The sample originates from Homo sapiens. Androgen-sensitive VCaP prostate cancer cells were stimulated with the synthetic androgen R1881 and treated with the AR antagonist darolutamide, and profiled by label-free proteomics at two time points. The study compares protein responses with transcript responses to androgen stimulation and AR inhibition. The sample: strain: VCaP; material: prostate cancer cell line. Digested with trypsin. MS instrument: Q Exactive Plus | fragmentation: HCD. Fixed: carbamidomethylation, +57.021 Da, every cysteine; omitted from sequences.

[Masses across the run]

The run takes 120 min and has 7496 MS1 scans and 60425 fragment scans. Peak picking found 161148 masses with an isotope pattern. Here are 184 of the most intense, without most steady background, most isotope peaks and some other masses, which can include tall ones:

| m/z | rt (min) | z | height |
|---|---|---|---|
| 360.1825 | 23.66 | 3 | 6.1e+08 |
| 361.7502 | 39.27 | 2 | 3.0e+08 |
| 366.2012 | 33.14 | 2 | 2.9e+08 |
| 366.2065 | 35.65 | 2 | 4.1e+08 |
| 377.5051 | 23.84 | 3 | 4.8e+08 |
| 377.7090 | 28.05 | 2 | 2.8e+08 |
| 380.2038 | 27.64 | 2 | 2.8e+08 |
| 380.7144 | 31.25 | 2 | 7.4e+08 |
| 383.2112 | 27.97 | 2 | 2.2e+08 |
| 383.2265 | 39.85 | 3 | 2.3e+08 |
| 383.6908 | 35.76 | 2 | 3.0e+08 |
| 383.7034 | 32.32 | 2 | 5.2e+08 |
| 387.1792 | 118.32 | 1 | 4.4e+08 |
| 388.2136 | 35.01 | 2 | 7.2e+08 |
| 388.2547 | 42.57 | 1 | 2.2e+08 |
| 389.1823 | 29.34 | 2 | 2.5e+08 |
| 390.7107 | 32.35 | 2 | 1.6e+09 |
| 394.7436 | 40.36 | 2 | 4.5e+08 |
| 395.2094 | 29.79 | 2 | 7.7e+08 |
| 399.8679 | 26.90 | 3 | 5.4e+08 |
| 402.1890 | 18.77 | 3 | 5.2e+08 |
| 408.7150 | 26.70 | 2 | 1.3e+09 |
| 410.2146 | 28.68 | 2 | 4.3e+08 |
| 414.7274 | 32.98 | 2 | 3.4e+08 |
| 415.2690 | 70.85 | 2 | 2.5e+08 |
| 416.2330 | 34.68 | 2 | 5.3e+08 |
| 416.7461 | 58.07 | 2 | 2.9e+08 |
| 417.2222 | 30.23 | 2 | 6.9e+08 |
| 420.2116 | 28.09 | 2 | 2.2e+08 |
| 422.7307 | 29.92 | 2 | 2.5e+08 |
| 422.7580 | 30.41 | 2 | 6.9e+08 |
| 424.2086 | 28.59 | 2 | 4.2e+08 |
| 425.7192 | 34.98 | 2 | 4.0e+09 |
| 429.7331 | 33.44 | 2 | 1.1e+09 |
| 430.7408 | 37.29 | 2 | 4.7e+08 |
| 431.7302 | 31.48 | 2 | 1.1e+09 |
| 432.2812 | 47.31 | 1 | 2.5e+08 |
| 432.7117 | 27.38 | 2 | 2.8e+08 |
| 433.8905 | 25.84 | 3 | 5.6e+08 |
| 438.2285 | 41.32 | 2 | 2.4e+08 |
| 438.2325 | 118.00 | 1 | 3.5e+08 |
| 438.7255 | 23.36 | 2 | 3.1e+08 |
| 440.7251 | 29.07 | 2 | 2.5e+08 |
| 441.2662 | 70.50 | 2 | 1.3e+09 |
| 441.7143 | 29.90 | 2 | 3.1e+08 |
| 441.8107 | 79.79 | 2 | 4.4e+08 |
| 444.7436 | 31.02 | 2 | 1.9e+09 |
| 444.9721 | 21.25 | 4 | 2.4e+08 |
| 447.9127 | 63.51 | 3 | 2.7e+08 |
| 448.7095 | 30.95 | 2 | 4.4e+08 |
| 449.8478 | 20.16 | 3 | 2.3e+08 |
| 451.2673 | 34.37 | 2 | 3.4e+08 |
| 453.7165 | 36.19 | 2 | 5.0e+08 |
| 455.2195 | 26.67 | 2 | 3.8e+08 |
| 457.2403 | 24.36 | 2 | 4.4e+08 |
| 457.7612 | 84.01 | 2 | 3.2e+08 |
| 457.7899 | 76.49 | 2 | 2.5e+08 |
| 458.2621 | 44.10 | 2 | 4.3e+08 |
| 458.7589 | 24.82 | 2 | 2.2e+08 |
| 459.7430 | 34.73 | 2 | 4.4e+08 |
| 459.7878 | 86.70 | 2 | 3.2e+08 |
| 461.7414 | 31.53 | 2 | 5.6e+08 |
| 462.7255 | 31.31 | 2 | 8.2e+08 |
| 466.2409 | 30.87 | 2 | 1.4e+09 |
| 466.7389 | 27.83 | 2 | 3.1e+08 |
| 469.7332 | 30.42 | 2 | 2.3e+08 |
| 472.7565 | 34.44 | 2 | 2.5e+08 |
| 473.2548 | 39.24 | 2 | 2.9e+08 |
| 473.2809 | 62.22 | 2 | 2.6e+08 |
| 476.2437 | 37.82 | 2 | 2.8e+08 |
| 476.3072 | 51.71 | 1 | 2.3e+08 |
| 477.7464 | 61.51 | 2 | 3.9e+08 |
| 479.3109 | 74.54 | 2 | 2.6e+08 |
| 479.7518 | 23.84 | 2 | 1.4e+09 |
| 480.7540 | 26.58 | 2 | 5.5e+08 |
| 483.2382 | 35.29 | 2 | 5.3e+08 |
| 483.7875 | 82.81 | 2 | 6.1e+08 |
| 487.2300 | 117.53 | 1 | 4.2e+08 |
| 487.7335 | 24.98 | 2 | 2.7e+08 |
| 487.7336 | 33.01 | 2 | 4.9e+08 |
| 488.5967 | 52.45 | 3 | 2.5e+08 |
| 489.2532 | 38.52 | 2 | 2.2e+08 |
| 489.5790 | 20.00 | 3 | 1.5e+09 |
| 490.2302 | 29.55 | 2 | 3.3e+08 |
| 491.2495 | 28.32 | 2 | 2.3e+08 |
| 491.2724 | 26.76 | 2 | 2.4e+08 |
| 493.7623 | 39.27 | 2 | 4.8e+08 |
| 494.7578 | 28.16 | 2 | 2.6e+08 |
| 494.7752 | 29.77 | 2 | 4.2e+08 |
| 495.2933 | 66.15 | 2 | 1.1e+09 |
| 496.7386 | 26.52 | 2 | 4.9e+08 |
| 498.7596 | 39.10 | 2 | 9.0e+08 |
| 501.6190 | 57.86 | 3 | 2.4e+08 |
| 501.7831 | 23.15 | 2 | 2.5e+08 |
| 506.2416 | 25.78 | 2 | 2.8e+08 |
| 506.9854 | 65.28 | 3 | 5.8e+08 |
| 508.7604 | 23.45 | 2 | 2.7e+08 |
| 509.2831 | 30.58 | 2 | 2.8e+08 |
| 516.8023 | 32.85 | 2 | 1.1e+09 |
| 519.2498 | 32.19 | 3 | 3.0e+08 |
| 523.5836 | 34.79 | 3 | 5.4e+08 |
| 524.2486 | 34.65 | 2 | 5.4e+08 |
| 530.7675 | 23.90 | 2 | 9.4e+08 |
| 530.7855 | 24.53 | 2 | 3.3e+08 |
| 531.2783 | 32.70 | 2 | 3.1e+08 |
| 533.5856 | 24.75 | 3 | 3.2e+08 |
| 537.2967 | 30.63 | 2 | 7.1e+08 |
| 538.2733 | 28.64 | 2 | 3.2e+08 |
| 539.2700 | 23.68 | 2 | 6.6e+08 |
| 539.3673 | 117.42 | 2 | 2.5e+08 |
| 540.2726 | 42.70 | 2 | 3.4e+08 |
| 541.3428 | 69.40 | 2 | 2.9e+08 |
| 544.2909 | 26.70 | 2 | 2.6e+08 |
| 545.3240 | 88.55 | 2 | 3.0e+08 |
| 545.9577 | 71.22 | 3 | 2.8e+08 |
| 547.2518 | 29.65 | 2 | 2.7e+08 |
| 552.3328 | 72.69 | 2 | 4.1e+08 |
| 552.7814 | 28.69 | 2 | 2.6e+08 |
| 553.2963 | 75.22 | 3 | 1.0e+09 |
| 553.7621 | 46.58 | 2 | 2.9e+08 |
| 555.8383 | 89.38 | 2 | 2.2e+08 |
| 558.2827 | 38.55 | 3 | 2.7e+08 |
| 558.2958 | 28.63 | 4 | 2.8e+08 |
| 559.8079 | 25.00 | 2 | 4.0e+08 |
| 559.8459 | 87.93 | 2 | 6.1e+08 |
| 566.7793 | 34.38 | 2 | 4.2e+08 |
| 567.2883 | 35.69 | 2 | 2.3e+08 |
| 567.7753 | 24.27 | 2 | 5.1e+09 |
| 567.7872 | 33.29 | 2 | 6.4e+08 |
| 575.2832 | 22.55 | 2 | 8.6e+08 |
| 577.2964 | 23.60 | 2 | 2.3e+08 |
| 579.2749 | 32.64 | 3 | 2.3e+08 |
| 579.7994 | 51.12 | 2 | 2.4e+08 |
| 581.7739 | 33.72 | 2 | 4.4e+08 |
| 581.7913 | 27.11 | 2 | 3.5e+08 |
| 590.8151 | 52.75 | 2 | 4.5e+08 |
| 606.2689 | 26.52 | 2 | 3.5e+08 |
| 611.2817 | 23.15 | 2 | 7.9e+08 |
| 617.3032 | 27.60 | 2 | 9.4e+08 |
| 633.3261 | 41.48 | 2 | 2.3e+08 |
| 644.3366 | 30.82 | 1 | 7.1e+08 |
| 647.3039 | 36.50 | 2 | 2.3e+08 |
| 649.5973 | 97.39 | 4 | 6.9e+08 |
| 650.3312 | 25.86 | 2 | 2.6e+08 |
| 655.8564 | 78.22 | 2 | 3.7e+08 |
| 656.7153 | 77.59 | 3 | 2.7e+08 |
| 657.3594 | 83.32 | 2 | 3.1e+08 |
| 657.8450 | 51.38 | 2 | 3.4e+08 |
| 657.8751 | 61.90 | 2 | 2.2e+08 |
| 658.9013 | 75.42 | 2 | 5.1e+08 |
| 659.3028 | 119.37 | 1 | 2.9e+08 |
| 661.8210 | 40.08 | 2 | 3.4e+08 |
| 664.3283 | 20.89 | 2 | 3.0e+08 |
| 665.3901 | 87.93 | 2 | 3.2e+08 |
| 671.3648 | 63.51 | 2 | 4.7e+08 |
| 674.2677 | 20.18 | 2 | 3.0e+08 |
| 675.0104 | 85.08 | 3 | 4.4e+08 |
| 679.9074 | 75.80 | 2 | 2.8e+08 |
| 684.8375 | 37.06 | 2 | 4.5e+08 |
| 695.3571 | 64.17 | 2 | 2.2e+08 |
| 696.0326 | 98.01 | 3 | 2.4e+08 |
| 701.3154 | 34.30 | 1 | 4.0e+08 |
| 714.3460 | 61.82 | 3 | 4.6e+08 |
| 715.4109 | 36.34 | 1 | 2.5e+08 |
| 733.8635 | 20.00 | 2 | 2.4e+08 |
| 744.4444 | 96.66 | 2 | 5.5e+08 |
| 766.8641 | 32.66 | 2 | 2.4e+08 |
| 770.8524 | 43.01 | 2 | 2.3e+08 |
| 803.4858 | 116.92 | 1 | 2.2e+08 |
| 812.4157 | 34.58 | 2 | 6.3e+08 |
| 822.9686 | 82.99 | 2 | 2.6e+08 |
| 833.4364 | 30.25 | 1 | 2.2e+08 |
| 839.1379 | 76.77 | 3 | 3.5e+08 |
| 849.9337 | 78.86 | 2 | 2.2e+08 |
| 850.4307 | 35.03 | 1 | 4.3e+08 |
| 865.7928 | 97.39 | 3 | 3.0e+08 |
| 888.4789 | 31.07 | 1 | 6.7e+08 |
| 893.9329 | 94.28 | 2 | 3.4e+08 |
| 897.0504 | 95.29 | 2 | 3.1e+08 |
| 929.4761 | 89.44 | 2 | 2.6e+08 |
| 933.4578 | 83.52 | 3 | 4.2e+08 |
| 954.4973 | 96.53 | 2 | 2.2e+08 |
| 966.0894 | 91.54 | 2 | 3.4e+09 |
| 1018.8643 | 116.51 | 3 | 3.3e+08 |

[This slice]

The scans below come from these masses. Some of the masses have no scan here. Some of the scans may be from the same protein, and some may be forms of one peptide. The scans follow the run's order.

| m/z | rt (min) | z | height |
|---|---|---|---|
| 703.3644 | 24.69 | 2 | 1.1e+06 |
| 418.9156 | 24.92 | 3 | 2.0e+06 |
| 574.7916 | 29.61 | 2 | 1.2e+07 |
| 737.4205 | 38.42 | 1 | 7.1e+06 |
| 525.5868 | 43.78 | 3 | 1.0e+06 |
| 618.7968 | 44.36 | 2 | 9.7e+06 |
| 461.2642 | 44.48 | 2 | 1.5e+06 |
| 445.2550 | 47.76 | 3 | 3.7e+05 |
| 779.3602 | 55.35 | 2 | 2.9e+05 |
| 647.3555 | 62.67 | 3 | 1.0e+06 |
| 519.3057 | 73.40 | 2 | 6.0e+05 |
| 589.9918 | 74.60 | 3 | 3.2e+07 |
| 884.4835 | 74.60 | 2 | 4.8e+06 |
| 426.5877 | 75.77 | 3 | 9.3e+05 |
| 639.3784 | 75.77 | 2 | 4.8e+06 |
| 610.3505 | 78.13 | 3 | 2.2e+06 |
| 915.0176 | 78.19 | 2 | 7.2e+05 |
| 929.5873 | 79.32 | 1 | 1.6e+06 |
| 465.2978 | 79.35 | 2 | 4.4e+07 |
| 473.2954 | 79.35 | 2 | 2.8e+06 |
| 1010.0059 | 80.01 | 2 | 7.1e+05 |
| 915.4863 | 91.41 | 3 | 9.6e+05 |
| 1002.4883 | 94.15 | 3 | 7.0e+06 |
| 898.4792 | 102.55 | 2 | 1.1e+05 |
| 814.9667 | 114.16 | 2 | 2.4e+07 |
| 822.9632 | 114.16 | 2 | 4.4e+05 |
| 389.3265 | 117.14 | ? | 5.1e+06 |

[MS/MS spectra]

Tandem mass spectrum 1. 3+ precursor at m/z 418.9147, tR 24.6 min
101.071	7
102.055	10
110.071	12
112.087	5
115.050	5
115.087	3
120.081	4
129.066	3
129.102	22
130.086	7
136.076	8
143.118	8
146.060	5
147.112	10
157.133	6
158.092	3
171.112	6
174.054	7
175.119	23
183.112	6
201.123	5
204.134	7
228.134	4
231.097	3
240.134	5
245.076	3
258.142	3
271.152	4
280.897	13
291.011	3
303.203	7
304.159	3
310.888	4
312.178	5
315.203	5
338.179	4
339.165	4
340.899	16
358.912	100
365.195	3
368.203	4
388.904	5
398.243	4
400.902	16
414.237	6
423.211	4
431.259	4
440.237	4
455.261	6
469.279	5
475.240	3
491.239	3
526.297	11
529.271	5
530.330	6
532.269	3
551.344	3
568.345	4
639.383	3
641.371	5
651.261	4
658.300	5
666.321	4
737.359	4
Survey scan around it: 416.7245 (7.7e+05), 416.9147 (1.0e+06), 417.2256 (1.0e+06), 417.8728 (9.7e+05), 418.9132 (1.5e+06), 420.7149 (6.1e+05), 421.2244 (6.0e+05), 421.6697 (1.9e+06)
Peaks accounted for:
* 147.112 = y(1) +K
* 204.134 = y(2) +G
* 303.203 = y(3) +V
* 431.259 = y(4) +Q
* 530.330 = y(5) +V
* 455.261 = b(5)
* 228.134 = b(5)++
* 526.297 = b(6) +A
* 129.102 = y(1)-H2O
* 130.086 = y(1)-NH3
* 414.237 = y(4)-NH3
* 101.071 = imm(Q)
Match: KTGPAAAQVQVGK
Posterior probability: 90%
From: Treacle protein (TCOF1, Q13428)

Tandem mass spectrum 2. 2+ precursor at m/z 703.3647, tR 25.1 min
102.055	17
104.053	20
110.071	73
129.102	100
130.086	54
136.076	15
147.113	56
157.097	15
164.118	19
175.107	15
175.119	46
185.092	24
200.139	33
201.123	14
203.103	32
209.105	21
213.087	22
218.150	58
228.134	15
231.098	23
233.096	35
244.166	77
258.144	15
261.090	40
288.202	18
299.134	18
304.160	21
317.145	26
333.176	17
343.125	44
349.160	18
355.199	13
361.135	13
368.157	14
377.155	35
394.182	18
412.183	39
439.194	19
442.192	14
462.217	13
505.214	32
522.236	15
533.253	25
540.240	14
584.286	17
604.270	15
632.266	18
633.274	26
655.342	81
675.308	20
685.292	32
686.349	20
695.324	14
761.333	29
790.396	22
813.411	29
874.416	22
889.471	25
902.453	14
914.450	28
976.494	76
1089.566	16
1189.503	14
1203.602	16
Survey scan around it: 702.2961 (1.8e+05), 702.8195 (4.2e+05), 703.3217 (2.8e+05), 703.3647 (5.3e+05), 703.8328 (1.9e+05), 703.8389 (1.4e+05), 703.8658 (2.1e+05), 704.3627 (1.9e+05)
Peaks accounted for:
* 147.113 = y(1) +K
* 790.396 = y(6)
* 889.471 = y(7) +V
* 976.494 = y(8) +S
* 1089.566 = y(9) +L
* 203.103 = b(2) +TT
* 317.145 = b(3) +N
* 874.416 = b(8)
* 129.102 = y(1)-H2O
* 130.086 = y(1)-NH3
* 258.144 = y(2)-H2O
* 185.092 = b(2)-H2O
* 299.134 = b(3)-H2O
* 175.107 = a(2)
* 102.055 = imm(E)
Match: TTNLSVEEQKEK
Posterior probability: 99%
From: Polypeptide N-acetylgalactosaminyltransferase 3 (GALNT3, Q14435)

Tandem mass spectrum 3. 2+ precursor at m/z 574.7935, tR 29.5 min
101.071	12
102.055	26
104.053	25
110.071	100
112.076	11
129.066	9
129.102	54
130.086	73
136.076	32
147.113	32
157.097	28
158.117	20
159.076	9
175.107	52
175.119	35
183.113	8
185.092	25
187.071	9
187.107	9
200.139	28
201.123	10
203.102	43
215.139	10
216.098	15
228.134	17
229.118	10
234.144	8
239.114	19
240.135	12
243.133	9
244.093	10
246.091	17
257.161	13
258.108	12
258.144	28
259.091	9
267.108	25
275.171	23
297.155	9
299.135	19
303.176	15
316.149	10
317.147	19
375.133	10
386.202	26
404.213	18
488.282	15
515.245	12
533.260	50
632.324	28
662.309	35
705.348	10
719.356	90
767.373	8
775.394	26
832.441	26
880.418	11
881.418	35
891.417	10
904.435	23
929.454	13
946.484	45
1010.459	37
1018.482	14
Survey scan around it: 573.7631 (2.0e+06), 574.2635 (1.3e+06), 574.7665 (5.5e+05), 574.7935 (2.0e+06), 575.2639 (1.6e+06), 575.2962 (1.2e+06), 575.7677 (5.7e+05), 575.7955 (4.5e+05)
Relative to scan 2, the neutral mass is about 257.14 Da lighter. Recurring here: that scan's b(2), b(3) and y(1). Moved by the same mass: that scan's y(6) to 533.260 (y(4) here), y(7) to 632.324 (y(5) here), y(8) to 719.356 (y(6) here), y(9) to 832.441 (y(7) here).
Peaks accounted for:
* 147.113 = y(1) +K
* 275.171 = y(2) +Q
* 404.213 = y(3) +E
* 533.260 = y(4) +E
* 632.324 = y(5) +V
* 719.356 = y(6) +S
* 832.441 = y(7) +L
* 946.484 = y(8) +N
* 203.102 = b(2) +TT
* 317.147 = b(3) +N
* 129.102 = y(1)-H2O
* 130.086 = y(1)-NH3
* 257.161 = y(2)-H2O
* 258.144 = y(2)-NH3
* 386.202 = y(3)-H2O
* 515.245 = y(4)-H2O
* 929.454 = y(8)-NH3
* 185.092 = b(2)-H2O
* 299.135 = b(3)-H2O
* 175.107 = a(2)
* 183.113 = int(LS-H2O)
* 187.107 = int(SV)
* 200.139 = int(NL-CO)
* 201.123 = int(LS)
* 216.098 = int(TN)
* 228.134 = int(NL)
* 229.118 = int(VE)
* 258.108 = int(EQ)
* 259.091 = int(EE)
* 316.149 = int(SVE)
* 101.071 = imm(Q)
* 102.055 = imm(E)
Match: TTNLSVEEQK
Posterior probability: 99%
From: Polypeptide N-acetylgalactosaminyltransferase 3 (GALNT3, Q14435)

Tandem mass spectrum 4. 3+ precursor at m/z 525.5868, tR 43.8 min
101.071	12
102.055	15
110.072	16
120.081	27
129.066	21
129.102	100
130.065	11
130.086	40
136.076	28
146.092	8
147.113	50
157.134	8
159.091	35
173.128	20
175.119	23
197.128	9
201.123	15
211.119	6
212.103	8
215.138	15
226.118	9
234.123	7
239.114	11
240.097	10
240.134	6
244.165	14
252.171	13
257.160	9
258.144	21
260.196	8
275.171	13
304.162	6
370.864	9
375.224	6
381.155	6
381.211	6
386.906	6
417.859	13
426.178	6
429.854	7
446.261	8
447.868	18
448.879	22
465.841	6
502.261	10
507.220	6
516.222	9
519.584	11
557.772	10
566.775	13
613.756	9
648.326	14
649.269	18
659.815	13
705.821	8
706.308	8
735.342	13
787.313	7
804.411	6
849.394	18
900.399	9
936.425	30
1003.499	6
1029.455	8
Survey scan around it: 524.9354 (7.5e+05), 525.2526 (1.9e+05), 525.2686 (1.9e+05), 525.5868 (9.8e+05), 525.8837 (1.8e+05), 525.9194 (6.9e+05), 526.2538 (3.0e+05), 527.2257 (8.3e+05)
Peaks accounted for:
* 147.113 = y(1) +K
* 260.196 = y(2) +L
* 1003.499 = y(8)
* 502.261 = y(8)++
* 566.775 = y(9)++ +E
* 659.815 = y(10)++ +W
* 129.102 = y(1)-H2O
* 130.086 = y(1)-NH3
* 557.772 = y(9)-H2O++
* 239.114 = b(2)-H2O
* 240.097 = b(2)-NH3
* 426.178 = b(3)-NH3
* 613.756 = b(9)-H2O++
* 649.269 = b(10)-H2O++
* 705.821 = b(11)-H2O++
* 706.308 = b(11)-NH3++
* 101.071 = a(1)
* 519.584 = prec-H2O+++
* 102.055 = imm(E)
* 159.091 = imm(W)
Match: QQWEEEEREALK
Posterior probability: 90%
From: Coiled-coil domain-containing protein 174 (CCDC174, Q6PII3)

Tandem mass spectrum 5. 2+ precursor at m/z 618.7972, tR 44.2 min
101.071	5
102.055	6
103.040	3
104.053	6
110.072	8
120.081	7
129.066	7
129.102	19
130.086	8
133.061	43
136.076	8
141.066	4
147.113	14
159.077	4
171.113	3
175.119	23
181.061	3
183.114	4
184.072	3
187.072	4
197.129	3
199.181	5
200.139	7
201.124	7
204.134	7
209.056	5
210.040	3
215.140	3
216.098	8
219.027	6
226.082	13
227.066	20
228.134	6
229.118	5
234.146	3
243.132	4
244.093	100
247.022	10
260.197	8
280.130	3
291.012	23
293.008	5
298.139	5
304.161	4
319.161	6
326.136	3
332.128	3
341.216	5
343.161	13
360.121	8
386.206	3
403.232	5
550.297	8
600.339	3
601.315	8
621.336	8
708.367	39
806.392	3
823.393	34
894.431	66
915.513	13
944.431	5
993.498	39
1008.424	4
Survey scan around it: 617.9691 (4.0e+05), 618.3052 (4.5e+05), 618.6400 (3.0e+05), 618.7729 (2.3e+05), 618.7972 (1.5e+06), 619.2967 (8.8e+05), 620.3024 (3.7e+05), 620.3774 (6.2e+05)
Peaks accounted for:
* 175.119 = y(1) +R
* 304.161 = y(2) +E
* 403.232 = y(3) +V
* 550.297 = y(4) +F
* 621.336 = y(5) +A
* 708.367 = y(6) +S
* 823.393 = y(7) +N[Deamidated]
* 894.431 = y(8) +A
* 993.498 = y(9) +V
* 244.093 = b(2) +DQ
* 343.161 = b(3) +V
* 386.206 = y(3)-NH3
* 226.082 = b(2)-H2O
* 227.066 = b(2)-NH3
* 326.136 = b(3)-NH3
* 216.098 = a(2)
* 141.066 = int(SA-H2O)
* 159.077 = int(SA)
* 171.113 = int(VA)
* 187.072 = int(AN[Deamidated])
* 200.139 = int(QV-CO)
* 201.124 = int(VE-CO)
* 228.134 = int(QV)
* 229.118 = int(VE)
* 101.071 = imm(Q)
* 102.055 = imm(E)
* 120.081 = imm(F)
Match: DQVAN[Deamidated]SAFVER
Posterior probability: 99%
From: Heat shock protein HSP 90-alpha (HSP90AA1, P07900)

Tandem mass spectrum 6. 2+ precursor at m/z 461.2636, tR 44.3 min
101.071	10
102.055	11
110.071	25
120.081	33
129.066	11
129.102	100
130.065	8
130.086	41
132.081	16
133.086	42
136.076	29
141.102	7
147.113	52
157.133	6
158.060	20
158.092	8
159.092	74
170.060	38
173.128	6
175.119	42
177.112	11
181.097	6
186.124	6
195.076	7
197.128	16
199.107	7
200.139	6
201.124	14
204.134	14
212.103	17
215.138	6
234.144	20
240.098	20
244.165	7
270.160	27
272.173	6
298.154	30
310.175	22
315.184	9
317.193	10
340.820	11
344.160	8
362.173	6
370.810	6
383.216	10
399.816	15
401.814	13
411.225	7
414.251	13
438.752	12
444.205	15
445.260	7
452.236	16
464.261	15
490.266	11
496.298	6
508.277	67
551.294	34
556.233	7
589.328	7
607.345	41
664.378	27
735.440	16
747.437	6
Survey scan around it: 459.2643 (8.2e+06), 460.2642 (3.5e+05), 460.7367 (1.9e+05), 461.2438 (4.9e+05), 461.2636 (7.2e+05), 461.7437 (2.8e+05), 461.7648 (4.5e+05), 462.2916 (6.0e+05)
Peaks accounted for:
* 147.113 = y(1) +K
* 310.175 = y(2) +Y
* 411.225 = y(3) +T
* 508.277 = y(4) +P
* 607.345 = y(5) +V
* 735.440 = y(6) +K
* 315.184 = b(2) +WK
* 414.251 = b(3) +V
* 129.102 = y(1)-H2O
* 130.086 = y(1)-NH3
* 490.266 = y(4)-H2O
* 298.154 = b(2)-NH3
* 344.160 = int(PTY-H2O)
* 362.173 = int(PTY)
* 136.076 = imm(Y)
* 159.092 = imm(W)
Match: WKVPTYK
Posterior probability: 99%
From: DNA-dependent protein kinase catalytic subunit (PRKDC, P78527)
Apparently also in the isolation window: QELSFAAR [z=2] - y(1) 175.119, y(3) 317.193, y(4) 464.261, y(5) 551.294, y(6) 664.378

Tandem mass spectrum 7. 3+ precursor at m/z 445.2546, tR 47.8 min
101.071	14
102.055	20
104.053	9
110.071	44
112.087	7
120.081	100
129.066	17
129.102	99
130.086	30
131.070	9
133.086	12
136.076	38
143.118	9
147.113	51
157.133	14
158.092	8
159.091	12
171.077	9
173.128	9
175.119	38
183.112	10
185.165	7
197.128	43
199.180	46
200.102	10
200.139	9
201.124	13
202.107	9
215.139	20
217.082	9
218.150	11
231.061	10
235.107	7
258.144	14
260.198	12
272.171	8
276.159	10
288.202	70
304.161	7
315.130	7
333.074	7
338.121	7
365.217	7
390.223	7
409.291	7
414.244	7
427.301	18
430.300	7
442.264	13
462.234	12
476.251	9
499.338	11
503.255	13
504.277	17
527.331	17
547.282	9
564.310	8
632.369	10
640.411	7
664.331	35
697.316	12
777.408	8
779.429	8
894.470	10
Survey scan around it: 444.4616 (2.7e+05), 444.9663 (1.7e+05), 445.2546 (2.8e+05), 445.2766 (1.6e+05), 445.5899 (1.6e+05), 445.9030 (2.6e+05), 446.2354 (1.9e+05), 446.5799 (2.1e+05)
Peaks accounted for:
* 147.113 = y(1) +K
* 218.150 = y(2) +A
* 365.217 = y(3) +F
* 183.112 = y(3)++
* 564.310 = y(5) +AQ
* 258.144 = b(2) +KE
* 442.264 = b(4) +LA
* 129.102 = y(1)-H2O
* 130.086 = y(1)-NH3
* 200.139 = y(2)-H2O
* 201.124 = y(2)-NH3
* 476.251 = y(4)-NH3
* 547.282 = y(5)-NH3
* 101.071 = imm(Q)
* 102.055 = imm(E)
* 120.081 = imm(F)
Match: KELALNTAQFAK
Posterior probability: 99%
From: Sorting nexin-1 (SNX1, Q13596)
Apparently also in the isolation window: RISGLIYEETR [z=3] - y(1) 175.119, b(4) 414.244, b(5) 527.331, b(6) 640.411, y(5) 697.316

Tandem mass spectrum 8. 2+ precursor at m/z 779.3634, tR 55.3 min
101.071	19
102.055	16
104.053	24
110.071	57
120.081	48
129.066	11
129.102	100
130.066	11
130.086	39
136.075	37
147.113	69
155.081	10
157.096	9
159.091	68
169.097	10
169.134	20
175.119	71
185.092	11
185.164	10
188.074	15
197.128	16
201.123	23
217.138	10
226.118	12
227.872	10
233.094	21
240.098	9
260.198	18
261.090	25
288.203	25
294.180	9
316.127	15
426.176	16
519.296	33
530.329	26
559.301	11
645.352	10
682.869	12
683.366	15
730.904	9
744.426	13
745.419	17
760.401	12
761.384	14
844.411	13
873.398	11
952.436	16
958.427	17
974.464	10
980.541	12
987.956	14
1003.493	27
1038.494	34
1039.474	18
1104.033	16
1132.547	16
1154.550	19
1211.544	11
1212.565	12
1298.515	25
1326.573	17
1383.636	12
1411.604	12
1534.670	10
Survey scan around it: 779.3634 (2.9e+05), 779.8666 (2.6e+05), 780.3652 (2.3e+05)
Against scan 4, the neutral mass is about 17.03 Da lighter. Recurring here: that scan's y(1), y(2) and y(8).
Peaks accounted for:
* 147.113 = y(1) +K
* 260.198 = y(2) +L
* 745.419 = y(6)
* 1003.493 = y(8) +EE
* 1132.547 = y(9) +E
* 240.098 = b(2) +[Gln->pyro-Glu]-QQ
* 426.176 = b(3) +W
* 1298.515 = b(10)
* 1411.604 = b(11) +L
* 129.102 = y(1)-H2O
* 130.086 = y(1)-NH3
* 101.071 = imm(Q)
* 102.055 = imm(E)
* 159.091 = imm(W)
Match: [Gln->pyro-Glu]-QQWEEEEREALK
Posterior probability: 99%
From: Coiled-coil domain-containing protein 174 (CCDC174, Q6PII3)

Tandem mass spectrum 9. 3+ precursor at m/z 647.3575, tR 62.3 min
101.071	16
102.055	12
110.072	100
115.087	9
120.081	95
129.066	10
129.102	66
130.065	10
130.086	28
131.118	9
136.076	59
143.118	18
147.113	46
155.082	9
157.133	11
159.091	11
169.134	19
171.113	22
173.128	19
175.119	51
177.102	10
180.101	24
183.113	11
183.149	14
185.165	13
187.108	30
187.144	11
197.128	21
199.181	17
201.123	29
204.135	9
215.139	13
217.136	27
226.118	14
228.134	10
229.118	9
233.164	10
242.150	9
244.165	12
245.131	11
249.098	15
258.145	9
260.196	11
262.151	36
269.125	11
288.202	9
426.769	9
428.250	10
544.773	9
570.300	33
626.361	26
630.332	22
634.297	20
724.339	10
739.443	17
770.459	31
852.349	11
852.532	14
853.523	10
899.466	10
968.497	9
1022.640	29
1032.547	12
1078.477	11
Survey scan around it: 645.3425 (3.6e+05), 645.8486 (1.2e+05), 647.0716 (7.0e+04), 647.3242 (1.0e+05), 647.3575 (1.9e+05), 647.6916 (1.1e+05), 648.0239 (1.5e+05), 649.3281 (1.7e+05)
Peaks accounted for:
* 175.119 = y(1) +R
* 262.151 = y(2) +S
* 269.125 = y(4)++ +M[Oxidation]Q
* 634.297 = y(5) +P
* 544.773 = y(9)++
* 626.361 = b(5)
* 739.443 = b(6) +L
* 852.532 = b(7) +I
* 426.769 = b(7)++
* 1022.640 = b(9) +VA
* 570.300 = y(5)-CH4SO
* 120.081 = b(2)-NH3++
* 101.071 = imm(Q)
* 102.055 = imm(E)
* 110.072 = imm(H)
Match: RVLEQLIVAHFPM[Oxidation]QSR
Posterior probability: 99%
From: DNA-dependent protein kinase catalytic subunit (PRKDC, P78527)

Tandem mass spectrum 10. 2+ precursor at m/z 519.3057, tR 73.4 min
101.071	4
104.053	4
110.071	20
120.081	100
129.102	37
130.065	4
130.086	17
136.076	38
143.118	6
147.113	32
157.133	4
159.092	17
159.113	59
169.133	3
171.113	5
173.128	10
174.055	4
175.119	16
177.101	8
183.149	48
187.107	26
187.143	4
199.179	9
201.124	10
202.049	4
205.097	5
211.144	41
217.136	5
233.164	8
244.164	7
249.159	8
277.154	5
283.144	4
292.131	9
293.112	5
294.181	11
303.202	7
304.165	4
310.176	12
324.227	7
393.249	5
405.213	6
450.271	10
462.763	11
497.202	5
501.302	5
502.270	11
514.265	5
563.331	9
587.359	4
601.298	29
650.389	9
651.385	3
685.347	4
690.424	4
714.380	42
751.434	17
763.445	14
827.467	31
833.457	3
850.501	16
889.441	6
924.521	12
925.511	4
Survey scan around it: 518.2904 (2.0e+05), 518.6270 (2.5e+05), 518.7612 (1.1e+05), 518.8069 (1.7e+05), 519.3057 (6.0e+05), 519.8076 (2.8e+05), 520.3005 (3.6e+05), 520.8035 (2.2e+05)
Peaks accounted for:
* 147.113 = y(1) +K
* 310.176 = y(2) +Y
* 514.265 = y(4) +GF
* 601.298 = y(5) +S
* 714.380 = y(6) +I
* 827.467 = y(7) +L
* 924.521 = y(8) +P
* 462.763 = y(8)++
* 211.144 = b(2) +LP
* 324.227 = b(3) +L
* 129.102 = y(1)-H2O
* 130.086 = y(1)-NH3
* 183.149 = a(2)
* 173.128 = int(IS-CO)
* 177.101 = int(GF-CO)
* 201.124 = int(IS)
* 205.097 = int(GF)
* 292.131 = int(SGF)
* 405.213 = int(ISGF)
* 120.081 = imm(F)
* 136.076 = imm(Y)
Match: LPLISGFYK
Posterior probability: 99%
From: DNA-dependent protein kinase catalytic subunit (PRKDC, P78527)

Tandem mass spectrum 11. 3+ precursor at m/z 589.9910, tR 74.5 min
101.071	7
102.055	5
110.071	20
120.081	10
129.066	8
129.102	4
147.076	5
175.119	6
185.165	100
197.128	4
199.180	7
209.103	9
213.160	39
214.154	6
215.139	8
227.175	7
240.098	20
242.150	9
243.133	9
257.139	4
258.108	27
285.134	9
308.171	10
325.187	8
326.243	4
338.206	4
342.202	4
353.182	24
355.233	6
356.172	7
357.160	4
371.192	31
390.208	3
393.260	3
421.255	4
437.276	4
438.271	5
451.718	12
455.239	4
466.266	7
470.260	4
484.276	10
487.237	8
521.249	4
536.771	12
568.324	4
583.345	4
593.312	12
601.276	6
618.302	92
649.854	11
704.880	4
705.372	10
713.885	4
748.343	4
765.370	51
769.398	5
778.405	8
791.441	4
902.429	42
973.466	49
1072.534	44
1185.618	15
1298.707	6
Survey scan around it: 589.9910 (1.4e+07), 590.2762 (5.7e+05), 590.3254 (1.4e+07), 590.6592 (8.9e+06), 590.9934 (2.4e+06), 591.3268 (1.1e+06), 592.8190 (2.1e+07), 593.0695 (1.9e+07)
Peaks accounted for:
* 175.119 = y(1) +R
* 390.208 = y(3) +QS
* 521.249 = y(4) +M
* 618.302 = y(5) +P
* 765.370 = y(6) +F
* 902.429 = y(7) +H
* 451.718 = y(7)++
* 973.466 = y(8) +A
* 487.237 = y(8)++
* 1072.534 = y(9) +V
* 536.771 = y(9)++
* 1185.618 = y(10) +I
* 593.312 = y(10)++
* 1298.707 = y(11) +L
* 649.854 = y(11)++
* 713.885 = y(12)++ +Q
* 778.405 = y(13)++ +E
* 213.160 = b(2) +VL
* 342.202 = b(3) +E
* 470.260 = b(4) +Q
* 583.345 = b(5) +L
* 601.276 = y(5)-NH3
* 748.343 = y(6)-NH3
* 704.880 = y(12)-H2O++
* 705.372 = y(12)-NH3++
* 769.398 = y(13)-H2O++
* 185.165 = a(2)
* 199.180 = int(LI-CO)
* 209.103 = int(AH)
* 214.154 = int(QL-CO)
* 215.139 = int(LE-CO)
* 227.175 = int(LI)
* 240.098 = int(EQ-H2O)
* 242.150 = int(QL)
* 243.133 = int(LE)
* 257.139 = int(HF-CO)
* 258.108 = int(EQ)
* 285.134 = int(HF)
* 308.171 = int(VAH)
* 326.243 = int(LIV)
* 353.182 = int(LEQ-H2O)
* 355.233 = int(QLI)
* 356.172 = int(AHF)
* 357.160 = int(PMQ)
* 371.192 = int(LEQ)
* 421.255 = int(IVAH)
* 455.239 = int(VAHF)
* 484.276 = int(LEQL)
* 101.071 = imm(Q)
* 102.055 = imm(E)
* 110.071 = imm(H)
* 120.081 = imm(F)
Match: VLEQLIVAHFPMQSR
Posterior probability: 99%
From: DNA-dependent protein kinase catalytic subunit (PRKDC, P78527)

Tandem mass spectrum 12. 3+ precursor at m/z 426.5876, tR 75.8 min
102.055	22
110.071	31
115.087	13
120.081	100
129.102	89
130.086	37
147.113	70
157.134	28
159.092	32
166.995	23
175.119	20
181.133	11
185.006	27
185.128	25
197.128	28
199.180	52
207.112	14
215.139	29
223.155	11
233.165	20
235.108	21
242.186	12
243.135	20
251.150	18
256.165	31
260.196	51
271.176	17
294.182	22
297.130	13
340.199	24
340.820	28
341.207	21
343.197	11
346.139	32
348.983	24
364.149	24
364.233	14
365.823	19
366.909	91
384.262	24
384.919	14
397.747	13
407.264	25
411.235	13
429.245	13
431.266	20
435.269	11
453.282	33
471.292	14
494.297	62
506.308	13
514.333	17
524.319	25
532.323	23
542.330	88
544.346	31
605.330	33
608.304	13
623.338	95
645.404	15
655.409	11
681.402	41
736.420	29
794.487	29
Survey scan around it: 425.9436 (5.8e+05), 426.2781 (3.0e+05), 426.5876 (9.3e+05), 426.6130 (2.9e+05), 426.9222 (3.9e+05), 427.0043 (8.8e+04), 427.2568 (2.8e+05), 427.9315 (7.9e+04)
Peaks accounted for:
* 147.113 = y(1) +K
* 260.196 = y(2) +L
* 407.264 = y(3) +F
* 494.297 = y(4) +S
* 623.338 = y(5) +E
* 736.420 = y(6) +L
* 271.176 = b(3) +KAA
* 384.262 = b(4) +L
* 471.292 = b(5) +S
* 542.330 = b(6) +A
* 655.409 = b(7) +L
* 129.102 = y(1)-H2O
* 130.086 = y(1)-NH3
* 242.186 = y(2)-H2O
* 605.330 = y(5)-H2O
* 453.282 = b(5)-H2O
* 524.319 = b(6)-H2O
* 514.333 = a(6)
* 256.165 = int(AAL)
* 343.197 = int(AALS)
* 346.139 = int(ESF-H2O)
* 364.149 = int(ESF)
* 102.055 = imm(E)
* 120.081 = imm(F)
Match: KAALSALESFLK
Posterior probability: 99%
From: DNA-dependent protein kinase catalytic subunit (PRKDC, P78527)

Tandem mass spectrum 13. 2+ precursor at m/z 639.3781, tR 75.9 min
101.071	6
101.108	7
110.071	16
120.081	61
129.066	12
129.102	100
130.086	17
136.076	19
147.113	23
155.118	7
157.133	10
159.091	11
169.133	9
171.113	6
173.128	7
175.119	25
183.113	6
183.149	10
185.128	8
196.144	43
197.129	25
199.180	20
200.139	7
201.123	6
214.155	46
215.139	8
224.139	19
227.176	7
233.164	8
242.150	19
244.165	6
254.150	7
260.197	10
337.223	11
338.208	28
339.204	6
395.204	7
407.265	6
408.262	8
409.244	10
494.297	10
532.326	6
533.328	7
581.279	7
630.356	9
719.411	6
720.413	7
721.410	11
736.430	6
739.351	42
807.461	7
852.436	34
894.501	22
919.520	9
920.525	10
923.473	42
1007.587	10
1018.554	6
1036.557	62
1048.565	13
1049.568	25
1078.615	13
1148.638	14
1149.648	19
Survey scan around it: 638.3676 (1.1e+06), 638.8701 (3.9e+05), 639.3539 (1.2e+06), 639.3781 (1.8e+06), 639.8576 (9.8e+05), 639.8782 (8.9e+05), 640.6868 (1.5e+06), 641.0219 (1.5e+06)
Same neutral mass as scan 12, in a different charge state and at about the same time. Shared peaks include that scan's y(1), y(2), y(3), y(4) and y(6).
Peaks accounted for:
* 147.113 = y(1) +K
* 260.197 = y(2) +L
* 407.265 = y(3) +F
* 494.297 = y(4) +S
* 736.430 = y(6) +LE
* 807.461 = y(7) +A
* 894.501 = y(8) +S
* 1078.615 = y(10) +AL
* 1149.648 = y(11) +A
* 200.139 = b(2) +KA
* 1018.554 = b(10)
* 129.102 = y(1)-H2O
* 130.086 = y(1)-NH3
* 183.113 = b(2)-NH3
* 254.150 = b(3)-NH3
* 101.108 = a(1)
* 120.081 = imm(F)
Match: KAALSALESFLK
Posterior probability: 99%
From: DNA-dependent protein kinase catalytic subunit (PRKDC, P78527)

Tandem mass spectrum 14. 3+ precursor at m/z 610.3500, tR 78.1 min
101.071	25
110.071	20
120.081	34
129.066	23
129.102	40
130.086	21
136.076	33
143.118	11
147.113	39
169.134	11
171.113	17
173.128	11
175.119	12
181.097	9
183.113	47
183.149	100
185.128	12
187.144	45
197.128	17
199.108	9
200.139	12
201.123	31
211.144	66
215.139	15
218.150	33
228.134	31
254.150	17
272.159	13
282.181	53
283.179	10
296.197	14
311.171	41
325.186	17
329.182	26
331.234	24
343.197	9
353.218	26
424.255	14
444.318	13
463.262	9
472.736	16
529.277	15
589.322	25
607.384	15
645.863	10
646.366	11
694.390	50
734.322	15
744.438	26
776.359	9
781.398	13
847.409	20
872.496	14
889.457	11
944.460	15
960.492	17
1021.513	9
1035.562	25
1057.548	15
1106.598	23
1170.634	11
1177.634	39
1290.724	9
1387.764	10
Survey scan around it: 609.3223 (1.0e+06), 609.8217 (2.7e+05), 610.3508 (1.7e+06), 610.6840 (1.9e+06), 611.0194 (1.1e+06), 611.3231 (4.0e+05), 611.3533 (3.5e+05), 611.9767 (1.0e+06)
Peaks accounted for:
* 147.113 = y(1) +K
* 218.150 = y(2) +A
* 331.234 = y(3) +L
* 444.318 = y(4) +I
* 607.384 = y(5) +Y
* 744.438 = y(6) +H
* 872.496 = y(7) +Q
* 1035.562 = y(8) +Y
* 1106.598 = y(9) +A
* 1177.634 = y(10) +A
* 589.322 = y(10)++
* 1290.724 = y(11) +L
* 645.863 = y(11)++
* 1387.764 = y(12) +P
* 694.390 = y(12)++
* 129.066 = b(2) +GA
* 228.134 = b(3) +V
* 329.182 = b(4) +T
* 129.102 = y(1)-H2O
* 130.086 = y(1)-NH3
* 201.123 = y(2)-NH3
* 311.171 = b(4)-H2O
* 424.255 = b(5)-H2O
* 101.071 = a(2)
* 200.139 = a(3)
* 143.118 = int(AV-CO)
* 171.113 = int(AV)
* 183.149 = int(LP-CO)
* 185.128 = int(LA)
* 187.144 = int(TL-CO)
* 197.128 = int(TL-H2O)
* 211.144 = int(LP)
* 215.139 = int(TL)
* 254.150 = int(AVT-H2O)
* 272.159 = int(AVT)
* 282.181 = int(PLA)
* 353.218 = int(PLAA)
* 110.071 = imm(H)
* 136.076 = imm(Y)
* 646.366 = y(11)++ iso1
Match: GAVTLPLAAYQHYILAK
Posterior probability: 99%
From: Cytochrome c oxidase assembly protein COX18, mitochondrial (COX18, Q8N8Q8)

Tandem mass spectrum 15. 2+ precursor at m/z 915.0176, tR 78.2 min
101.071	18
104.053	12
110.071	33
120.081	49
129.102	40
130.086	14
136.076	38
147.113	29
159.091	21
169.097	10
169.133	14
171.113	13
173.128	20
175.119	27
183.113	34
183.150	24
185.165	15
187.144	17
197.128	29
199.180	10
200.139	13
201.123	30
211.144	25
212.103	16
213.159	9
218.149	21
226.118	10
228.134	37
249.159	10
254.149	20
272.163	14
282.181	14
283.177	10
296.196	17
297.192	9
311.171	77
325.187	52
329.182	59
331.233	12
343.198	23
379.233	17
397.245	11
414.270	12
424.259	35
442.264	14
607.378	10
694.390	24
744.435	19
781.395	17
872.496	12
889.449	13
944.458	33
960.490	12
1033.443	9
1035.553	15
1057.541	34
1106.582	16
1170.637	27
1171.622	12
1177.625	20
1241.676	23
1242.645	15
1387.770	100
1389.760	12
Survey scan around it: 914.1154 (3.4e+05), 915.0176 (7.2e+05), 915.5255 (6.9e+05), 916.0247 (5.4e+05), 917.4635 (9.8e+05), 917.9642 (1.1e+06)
The same neutral mass as scan 14, in a different charge state and at about the same time. The peaks in common include that scan's y(5), y(6), y(7), y(8), y(9), y(10), y(12) and y(12)++.
Peaks accounted for:
* 147.113 = y(1) +K
* 218.149 = y(2) +A
* 331.233 = y(3) +L
* 607.378 = y(5) +YI
* 744.435 = y(6) +H
* 872.496 = y(7) +Q
* 1035.553 = y(8) +Y
* 1106.582 = y(9) +A
* 1177.625 = y(10) +A
* 1387.770 = y(12) +PL
* 694.390 = y(12)++
* 228.134 = b(3) +GAV
* 329.182 = b(4) +T
* 442.264 = b(5) +L
* 129.102 = y(1)-H2O
* 130.086 = y(1)-NH3
* 201.123 = y(2)-NH3
* 311.171 = b(4)-H2O
* 424.259 = b(5)-H2O
* 101.071 = a(2)
* 200.139 = a(3)
* 414.270 = a(5)
* 171.113 = int(AV)
* 183.150 = int(LP-CO)
* 211.144 = int(LP)
* 282.181 = int(PLA)
* 110.071 = imm(H)
* 136.076 = imm(Y)
Match: GAVTLPLAAYQHYILAK
Posterior probability: 99%
From: Cytochrome c oxidase assembly protein COX18, mitochondrial (COX18, Q8N8Q8)

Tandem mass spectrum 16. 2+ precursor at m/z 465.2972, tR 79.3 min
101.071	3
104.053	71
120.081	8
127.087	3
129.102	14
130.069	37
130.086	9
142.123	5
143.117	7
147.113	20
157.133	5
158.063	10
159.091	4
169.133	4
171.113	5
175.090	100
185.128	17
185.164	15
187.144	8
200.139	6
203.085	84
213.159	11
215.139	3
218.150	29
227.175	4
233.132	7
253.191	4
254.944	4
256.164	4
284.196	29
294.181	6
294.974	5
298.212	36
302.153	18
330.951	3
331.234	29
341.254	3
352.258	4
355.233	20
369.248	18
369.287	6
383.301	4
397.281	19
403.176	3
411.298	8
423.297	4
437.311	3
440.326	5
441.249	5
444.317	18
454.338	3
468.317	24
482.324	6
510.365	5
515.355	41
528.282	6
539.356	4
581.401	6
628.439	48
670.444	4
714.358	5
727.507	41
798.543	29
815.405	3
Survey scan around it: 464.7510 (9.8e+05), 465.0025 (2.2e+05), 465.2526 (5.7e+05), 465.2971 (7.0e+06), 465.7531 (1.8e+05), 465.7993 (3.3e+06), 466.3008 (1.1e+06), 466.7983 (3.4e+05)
Peaks accounted for:
* 147.113 = y(1) +K
* 218.150 = y(2) +A
* 331.234 = y(3) +L
* 444.317 = y(4) +L
* 515.355 = y(5) +A
* 628.439 = y(6) +L
* 727.507 = y(7) +V
* 798.543 = y(8) +A
* 203.085 = b(2) +MA
* 302.153 = b(3) +V
* 129.102 = y(1)-H2O
* 130.086 = y(1)-NH3
* 200.139 = y(2)-H2O
* 175.090 = a(2)
* 143.117 = int(AV-CO)
* 157.133 = int(LA-CO)
* 171.113 = int(AV)
* 185.128 = int(LA)
* 185.164 = int(VL-CO)
* 213.159 = int(VL)
* 227.175 = int(LL)
* 284.196 = int(AVL)
* 298.212 = int(LAL)
* 355.233 = int(AVLA)
* 369.248 = int(ALLA)
* 397.281 = int(VLAL)
* 411.298 = int(LALL)
* 104.053 = imm(M)
Match: MAVLALLAK
Posterior probability: 99%
From: DNA-dependent protein kinase catalytic subunit (PRKDC, P78527)

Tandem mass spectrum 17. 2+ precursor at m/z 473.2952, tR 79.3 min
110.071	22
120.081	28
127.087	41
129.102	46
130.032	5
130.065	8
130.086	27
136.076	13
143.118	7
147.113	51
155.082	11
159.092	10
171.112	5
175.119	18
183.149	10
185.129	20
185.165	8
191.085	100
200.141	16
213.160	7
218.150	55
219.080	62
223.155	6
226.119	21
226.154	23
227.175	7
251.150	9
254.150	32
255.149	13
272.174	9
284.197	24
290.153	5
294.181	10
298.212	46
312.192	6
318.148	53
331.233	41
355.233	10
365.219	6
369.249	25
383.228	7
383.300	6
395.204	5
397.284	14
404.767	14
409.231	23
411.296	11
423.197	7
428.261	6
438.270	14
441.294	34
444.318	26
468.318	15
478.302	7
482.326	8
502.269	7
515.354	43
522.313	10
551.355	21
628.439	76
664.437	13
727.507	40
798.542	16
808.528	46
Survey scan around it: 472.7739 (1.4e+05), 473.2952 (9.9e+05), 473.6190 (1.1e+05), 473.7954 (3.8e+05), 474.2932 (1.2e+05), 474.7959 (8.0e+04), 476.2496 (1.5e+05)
Against scan 16, this peptide measures about 16.00 Da heavier. Recurring here: that scan's y(1), y(2), y(3), y(4), y(5), y(6), y(7) and y(8). Moved by the same mass: that scan's b(2) to 219.080, b(3) to 318.148.
Peaks accounted for:
* 147.113 = y(1) +K
* 218.150 = y(2) +A
* 331.233 = y(3) +L
* 444.318 = y(4) +L
* 515.354 = y(5) +A
* 628.439 = y(6) +L
* 727.507 = y(7) +V
* 798.542 = y(8) +A
* 219.080 = b(2) +M[Oxidation]A
* 318.148 = b(3) +V
* 502.269 = b(5) +LA
* 129.102 = y(1)-H2O
* 130.086 = y(1)-NH3
* 200.141 = y(2)-H2O
* 155.082 = b(2)-CH4SO
* 254.150 = b(3)-CH4SO
* 438.270 = b(5)-CH4SO
* 551.355 = b(6)-CH4SO
* 664.437 = b(7)-CH4SO
* 191.085 = a(2)
* 290.153 = a(3)
* 441.294 = prec-CH4SO++
* 143.118 = int(AV-CO)
* 171.112 = int(AV)
* 185.129 = int(LA)
* 185.165 = int(VL-CO)
* 213.160 = int(VL)
* 227.175 = int(LL)
* 284.197 = int(AVL)
* 298.212 = int(LAL)
* 355.233 = int(AVLA)
* 369.249 = int(ALLA)
* 397.284 = int(VLAL)
* 411.296 = int(LALL)
Match: M[Oxidation]AVLALLAK
Posterior probability: 99%
From: DNA-dependent protein kinase catalytic subunit (PRKDC, P78527)

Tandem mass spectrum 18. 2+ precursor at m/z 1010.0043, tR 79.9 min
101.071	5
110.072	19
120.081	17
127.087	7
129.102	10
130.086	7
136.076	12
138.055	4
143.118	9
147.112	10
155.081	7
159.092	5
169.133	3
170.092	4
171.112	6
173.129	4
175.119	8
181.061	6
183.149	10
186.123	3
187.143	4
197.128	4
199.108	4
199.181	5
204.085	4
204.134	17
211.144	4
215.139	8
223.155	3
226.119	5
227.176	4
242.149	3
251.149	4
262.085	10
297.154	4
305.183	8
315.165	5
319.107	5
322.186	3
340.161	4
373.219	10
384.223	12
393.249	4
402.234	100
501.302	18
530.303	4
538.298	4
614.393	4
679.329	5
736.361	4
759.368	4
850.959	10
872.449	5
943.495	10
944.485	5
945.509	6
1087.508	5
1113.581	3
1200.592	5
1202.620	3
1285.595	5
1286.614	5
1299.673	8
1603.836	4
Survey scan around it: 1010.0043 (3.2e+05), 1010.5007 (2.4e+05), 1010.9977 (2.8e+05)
Peaks accounted for: -
Match: no reliable match

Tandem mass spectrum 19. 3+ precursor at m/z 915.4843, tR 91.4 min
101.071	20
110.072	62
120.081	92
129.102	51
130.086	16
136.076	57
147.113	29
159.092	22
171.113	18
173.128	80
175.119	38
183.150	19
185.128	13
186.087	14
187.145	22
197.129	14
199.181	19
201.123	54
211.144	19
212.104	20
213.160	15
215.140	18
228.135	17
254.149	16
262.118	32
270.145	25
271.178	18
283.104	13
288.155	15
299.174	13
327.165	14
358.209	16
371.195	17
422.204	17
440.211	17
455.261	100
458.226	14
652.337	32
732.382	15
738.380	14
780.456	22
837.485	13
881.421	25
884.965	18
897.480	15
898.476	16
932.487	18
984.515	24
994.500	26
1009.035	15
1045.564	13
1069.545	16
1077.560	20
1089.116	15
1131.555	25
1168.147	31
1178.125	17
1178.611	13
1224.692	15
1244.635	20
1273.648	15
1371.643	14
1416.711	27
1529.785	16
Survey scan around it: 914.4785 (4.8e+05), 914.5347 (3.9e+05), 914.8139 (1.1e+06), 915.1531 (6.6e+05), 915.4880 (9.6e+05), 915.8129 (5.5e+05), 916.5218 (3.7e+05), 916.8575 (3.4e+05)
Peaks accounted for:
* 175.119 = y(1) +R
* 652.337 = y(5)
* 881.421 = y(7) +ND
* 994.500 = y(8) +L
* 1131.555 = y(9) +H
* 1244.635 = y(10) +L
* 1416.711 = y(12) +TA
* 1529.785 = y(13) +L
* 984.515 = y(17)++
* 1077.560 = y(18)++ +W
* 201.123 = b(2) +SL
* 288.155 = b(3) +S
* 358.209 = y(3)-NH3
* 932.487 = y(16)-NH3++
* 270.145 = b(3)-H2O
* 371.195 = b(4)-H2O
* 458.226 = b(5)-H2O
* 173.128 = a(2)
* 185.128 = int(AL)
* 187.145 = int(LT-CO)
* 197.129 = int(LT-H2O)
* 215.140 = int(LT)
* 228.135 = int(LN)
* 110.072 = imm(H)
* 136.076 = imm(Y)
* 159.092 = imm(W)
Match: SLSTSLWSLTHLTALHLNDNYLSR via the M+2 peak
Posterior probability: 99%
From: CCR4-NOT transcription complex subunit 6-like (CNOT6L, Q96LI5)

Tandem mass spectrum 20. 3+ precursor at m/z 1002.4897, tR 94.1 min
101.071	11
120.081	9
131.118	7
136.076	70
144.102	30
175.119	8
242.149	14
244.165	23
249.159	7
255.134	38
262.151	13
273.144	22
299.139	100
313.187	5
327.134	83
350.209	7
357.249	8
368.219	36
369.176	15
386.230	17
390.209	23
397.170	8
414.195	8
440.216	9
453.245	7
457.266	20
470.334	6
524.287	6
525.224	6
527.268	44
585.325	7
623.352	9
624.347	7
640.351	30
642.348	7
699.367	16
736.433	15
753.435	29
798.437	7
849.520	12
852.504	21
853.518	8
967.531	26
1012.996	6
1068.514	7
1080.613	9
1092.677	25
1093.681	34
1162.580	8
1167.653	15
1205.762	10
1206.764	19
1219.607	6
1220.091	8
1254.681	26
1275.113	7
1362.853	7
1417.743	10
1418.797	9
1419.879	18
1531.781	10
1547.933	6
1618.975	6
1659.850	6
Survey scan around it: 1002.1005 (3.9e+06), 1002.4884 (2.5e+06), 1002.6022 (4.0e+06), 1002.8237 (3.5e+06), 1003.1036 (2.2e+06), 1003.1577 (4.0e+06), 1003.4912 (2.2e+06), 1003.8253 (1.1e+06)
Peaks accounted for:
* 175.119 = y(1) +R
* 262.151 = y(2) +S
* 390.209 = y(3) +Q
* 527.268 = y(4) +H
* 640.351 = y(5) +L
* 753.435 = y(6) +L
* 852.504 = y(7) +V
* 967.531 = y(8) +D
* 1080.613 = y(9) +I
* 1167.653 = y(10) +S
* 1254.681 = y(11) +S
* 1417.743 = y(12) +Y
* 1531.781 = y(13) +N
* 1659.850 = y(14) +Q
* 1012.996 = y(17)++ +SFM
* 327.134 = b(2) +YY
* 440.216 = b(3) +I
* 255.134 = y(4)-H2O++
* 368.219 = y(6)-H2O++
* 1275.113 = y(22)-NH3++
* 299.139 = a(2)
* 242.149 = int(IQ)
* 414.195 = int(IQN[Deamidated]G)
* 101.071 = imm(Q)
* 120.081 = imm(F)
* 136.076 = imm(Y)
Match: YYIQN[Deamidated]GIQSFMQNYSSIDVLLHQSR
Posterior probability: 85%
Not ruled out: YYIQNGIQ[Deamidated]SFMQNYSSIDVLLHQSR 10%
Too few site-determining ions to place the modification firmly.
From: DNA-dependent protein kinase catalytic subunit (PRKDC, P78527)

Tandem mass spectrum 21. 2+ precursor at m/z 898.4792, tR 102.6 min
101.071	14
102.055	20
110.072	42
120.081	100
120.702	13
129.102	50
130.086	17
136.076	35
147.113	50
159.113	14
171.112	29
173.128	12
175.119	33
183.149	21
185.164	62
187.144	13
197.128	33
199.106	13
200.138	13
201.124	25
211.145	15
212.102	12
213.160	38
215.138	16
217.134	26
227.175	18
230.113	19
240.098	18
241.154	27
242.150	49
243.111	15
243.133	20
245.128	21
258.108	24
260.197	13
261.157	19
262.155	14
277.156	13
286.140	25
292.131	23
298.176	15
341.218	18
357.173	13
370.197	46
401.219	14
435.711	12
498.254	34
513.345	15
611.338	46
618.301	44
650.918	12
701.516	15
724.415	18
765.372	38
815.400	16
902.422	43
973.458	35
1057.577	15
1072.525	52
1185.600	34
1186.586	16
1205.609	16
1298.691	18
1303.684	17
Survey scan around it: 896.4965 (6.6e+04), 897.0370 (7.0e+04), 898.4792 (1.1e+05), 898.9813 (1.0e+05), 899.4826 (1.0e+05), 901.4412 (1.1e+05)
Relative to scan 11, the neutral mass is about 27.99 Da heavier. Recurring here: scan 11's y(1), y(5), y(6), y(7), y(8), y(9), y(10) and y(11). Moved by the same mass: scan 11's b(2) to 241.154, b(3) to 370.197, b(4) to 498.254, b(5) to 611.338.
Peaks accounted for:
* 175.119 = y(1) +R
* 262.155 = y(2) +S
* 618.301 = y(5) +PMQ
* 765.372 = y(6) +F
* 902.422 = y(7) +H
* 973.458 = y(8) +A
* 1072.525 = y(9) +V
* 1185.600 = y(10) +I
* 1298.691 = y(11) +L
* 241.154 = b(2) +[Formyl]-VL
* 370.197 = b(3) +E
* 498.254 = b(4) +Q
* 611.338 = b(5) +L
* 724.415 = b(6) +I
* 245.128 = y(2)-NH3
* 213.160 = a(2)
* 171.112 = int(VA)
* 215.138 = int(LE-CO)
* 227.175 = int(LI)
* 230.113 = int(EQ-CO)
* 240.098 = int(EQ-H2O)
* 242.150 = int(QL)
* 243.133 = int(LE)
* 258.108 = int(EQ)
* 101.071 = imm(Q)
* 102.055 = imm(E)
* 110.072 = imm(H)
* 120.081 = imm(F)
Match: [Formyl]-VLEQLIVAHFPMQSR
Posterior probability: 85%
From: DNA-dependent protein kinase catalytic subunit (PRKDC, P78527)

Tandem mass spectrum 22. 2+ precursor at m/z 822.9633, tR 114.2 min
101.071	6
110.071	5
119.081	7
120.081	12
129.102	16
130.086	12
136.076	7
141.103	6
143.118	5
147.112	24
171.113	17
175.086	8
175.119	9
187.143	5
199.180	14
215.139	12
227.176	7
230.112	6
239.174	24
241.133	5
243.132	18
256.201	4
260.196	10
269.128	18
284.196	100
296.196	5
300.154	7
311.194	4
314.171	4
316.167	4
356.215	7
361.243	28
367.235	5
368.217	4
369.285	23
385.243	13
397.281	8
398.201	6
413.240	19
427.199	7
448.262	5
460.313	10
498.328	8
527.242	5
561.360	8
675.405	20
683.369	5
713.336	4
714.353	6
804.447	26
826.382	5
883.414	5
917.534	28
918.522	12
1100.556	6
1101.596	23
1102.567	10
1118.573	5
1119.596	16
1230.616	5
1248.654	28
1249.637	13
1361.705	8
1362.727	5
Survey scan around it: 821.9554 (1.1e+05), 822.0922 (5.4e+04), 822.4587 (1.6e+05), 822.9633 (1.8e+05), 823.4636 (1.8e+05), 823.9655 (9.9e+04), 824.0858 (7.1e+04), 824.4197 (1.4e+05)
Peaks accounted for:
* 147.112 = y(1) +K
* 260.196 = y(2) +L
* 361.243 = y(3) +T
* 460.313 = y(4) +V
* 561.360 = y(5) +T
* 675.405 = y(6) +N
* 804.447 = y(7) +E
* 917.534 = y(8) +L
* 1119.596 = y(9) +W[Oxidation]
* 1248.654 = y(10) +E
* 171.113 = b(2) +LG
* 284.196 = b(3) +L
* 397.281 = b(4) +I
* 129.102 = y(1)-H2O
* 130.086 = y(1)-NH3
* 1101.596 = y(9)-H2O
* 1102.567 = y(9)-NH3
* 143.118 = a(2)
* 256.201 = a(3)
* 369.285 = a(4)
* 187.143 = int(TL-CO)
* 199.180 = int(LI-CO)
* 215.139 = int(TL)
* 227.176 = int(LI)
* 243.132 = int(IE)
* 316.167 = int(W[Oxidation]L)
* 356.215 = int(LIE)
* 413.240 = int(GLIE)
Match: LGLIEW[Oxidation]LENTVTLK
Posterior probability: 90%
From: DNA-dependent protein kinase catalytic subunit (PRKDC, P78527)

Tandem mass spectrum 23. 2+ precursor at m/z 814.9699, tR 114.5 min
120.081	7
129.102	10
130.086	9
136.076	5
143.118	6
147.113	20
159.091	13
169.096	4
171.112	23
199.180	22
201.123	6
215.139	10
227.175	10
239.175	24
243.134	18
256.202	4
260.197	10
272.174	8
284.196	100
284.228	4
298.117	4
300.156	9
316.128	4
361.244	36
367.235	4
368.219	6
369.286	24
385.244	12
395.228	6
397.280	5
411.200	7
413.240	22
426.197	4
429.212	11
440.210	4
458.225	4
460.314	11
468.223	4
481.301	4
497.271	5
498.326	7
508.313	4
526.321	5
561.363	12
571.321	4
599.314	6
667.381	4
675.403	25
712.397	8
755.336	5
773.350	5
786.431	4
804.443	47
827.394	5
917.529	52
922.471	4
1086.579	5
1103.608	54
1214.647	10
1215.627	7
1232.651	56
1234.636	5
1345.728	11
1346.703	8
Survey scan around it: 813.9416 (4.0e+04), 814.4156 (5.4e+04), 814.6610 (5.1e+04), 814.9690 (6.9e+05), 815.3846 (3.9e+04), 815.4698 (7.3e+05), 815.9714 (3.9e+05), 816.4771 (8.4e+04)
Compared with scan 22, the neutral mass is about 15.99 Da lighter. Recurring here: scan 22's y(1), y(2), y(3), y(4), y(5), y(6), y(7) and y(8). Moved by the same mass: scan 22's y(9) to 1103.608, y(10) to 1232.651.
Peaks accounted for:
* 147.113 = y(1) +K
* 260.197 = y(2) +L
* 361.244 = y(3) +T
* 460.314 = y(4) +V
* 561.363 = y(5) +T
* 675.403 = y(6) +N
* 804.443 = y(7) +E
* 917.529 = y(8) +L
* 1103.608 = y(9) +W
* 1232.651 = y(10) +E
* 1345.728 = y(11) +I
* 171.112 = b(2) +LG
* 284.196 = b(3) +L
* 397.280 = b(4) +I
* 526.321 = b(5) +E
* 712.397 = b(6) +W
* 129.102 = y(1)-H2O
* 130.086 = y(1)-NH3
* 786.431 = y(7)-H2O
* 1086.579 = y(9)-NH3
* 1214.647 = y(10)-H2O
* 1215.627 = y(10)-NH3
* 508.313 = b(5)-H2O
* 143.118 = a(2)
* 256.202 = a(3)
* 369.286 = a(4)
* 498.326 = a(5)
* 199.180 = int(LI-CO)
* 201.123 = int(TV)
* 215.139 = int(TL)
* 227.175 = int(LI)
* 243.134 = int(IE)
* 298.117 = int(EW-H2O)
* 316.128 = int(EW)
* 411.200 = int(IEW-H2O)
* 413.240 = int(GLIE)
* 429.212 = int(IEW)
* 458.225 = int(LENT)
* 159.091 = imm(W)
Match: LGLIEWLENTVTLK
Posterior probability: 99%
From: DNA-dependent protein kinase catalytic subunit (PRKDC, P78527)

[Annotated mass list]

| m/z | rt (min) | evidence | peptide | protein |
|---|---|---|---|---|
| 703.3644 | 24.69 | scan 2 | TTNLSVEEQKEK | GALNT3 |
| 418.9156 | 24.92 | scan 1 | KTGPAAAQVQVGK | TCOF1 |
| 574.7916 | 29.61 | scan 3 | TTNLSVEEQK | GALNT3 |
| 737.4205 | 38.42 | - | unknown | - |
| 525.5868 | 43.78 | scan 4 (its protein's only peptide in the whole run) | QQWEEEEREALK | CCDC174 (rests on one peptide) |
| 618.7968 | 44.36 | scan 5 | DQVAN[Deamidated]SAFVER | HSP90AA1 |
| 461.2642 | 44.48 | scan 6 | WKVPTYK | PRKDC |
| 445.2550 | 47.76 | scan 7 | KELALNTAQFAK | SNX1 |
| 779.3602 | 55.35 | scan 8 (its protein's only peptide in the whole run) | [Gln->pyro-Glu]-QQWEEEEREALK | CCDC174 (rests on one peptide) |
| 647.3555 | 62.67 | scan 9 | RVLEQLIVAHFPM[Oxidation]QSR | PRKDC |
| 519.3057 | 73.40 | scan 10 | LPLISGFYK | PRKDC |
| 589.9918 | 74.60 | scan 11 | VLEQLIVAHFPMQSR | PRKDC |
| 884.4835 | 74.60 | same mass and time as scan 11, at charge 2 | VLEQLIVAHFPMQSR | PRKDC |
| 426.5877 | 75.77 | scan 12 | KAALSALESFLK | PRKDC |
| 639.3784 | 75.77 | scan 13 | KAALSALESFLK | PRKDC |
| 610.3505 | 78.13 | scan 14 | GAVTLPLAAYQHYILAK | COX18 |
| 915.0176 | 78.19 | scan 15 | GAVTLPLAAYQHYILAK | COX18 |
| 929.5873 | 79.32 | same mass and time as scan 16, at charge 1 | MAVLALLAK | PRKDC |
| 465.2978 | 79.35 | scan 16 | MAVLALLAK | PRKDC |
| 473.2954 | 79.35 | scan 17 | M[Oxidation]AVLALLAK | PRKDC |
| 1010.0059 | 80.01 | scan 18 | unknown | - |
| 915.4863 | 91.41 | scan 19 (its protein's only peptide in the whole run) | SLSTSLWSLTHLTALHLNDNYLSR via the M+2 peak | CNOT6L (rests on one peptide) |
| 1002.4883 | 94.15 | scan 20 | YYIQN[Deamidated]GIQSFMQNYSSIDVLLHQSR (site uncertain) | PRKDC |
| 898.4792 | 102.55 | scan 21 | [Formyl]-VLEQLIVAHFPMQSR | PRKDC |
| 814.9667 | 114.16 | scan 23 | LGLIEWLENTVTLK | PRKDC |
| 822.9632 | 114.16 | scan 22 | LGLIEW[Oxidation]LENTVTLK | PRKDC |
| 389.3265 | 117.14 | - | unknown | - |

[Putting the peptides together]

- Scans 2 and 3: 2 peptides of Polypeptide N-acetylgalactosaminyltransferase 3 (GALNT3, Q14435). These scans cover residues 130-141 of its 633 residues.
- Scans 6, 9, 10, 11, 12, 13, 16, 17, 20, 21, 22 and 23: 8 peptides of DNA-dependent protein kinase catalytic subunit (PRKDC, P78527). These scans cover residues 310-321, 519-525, 660-668, 1643-1651, 1712-1727, 3101-3125 and 3800-3813 of its 4128 residues.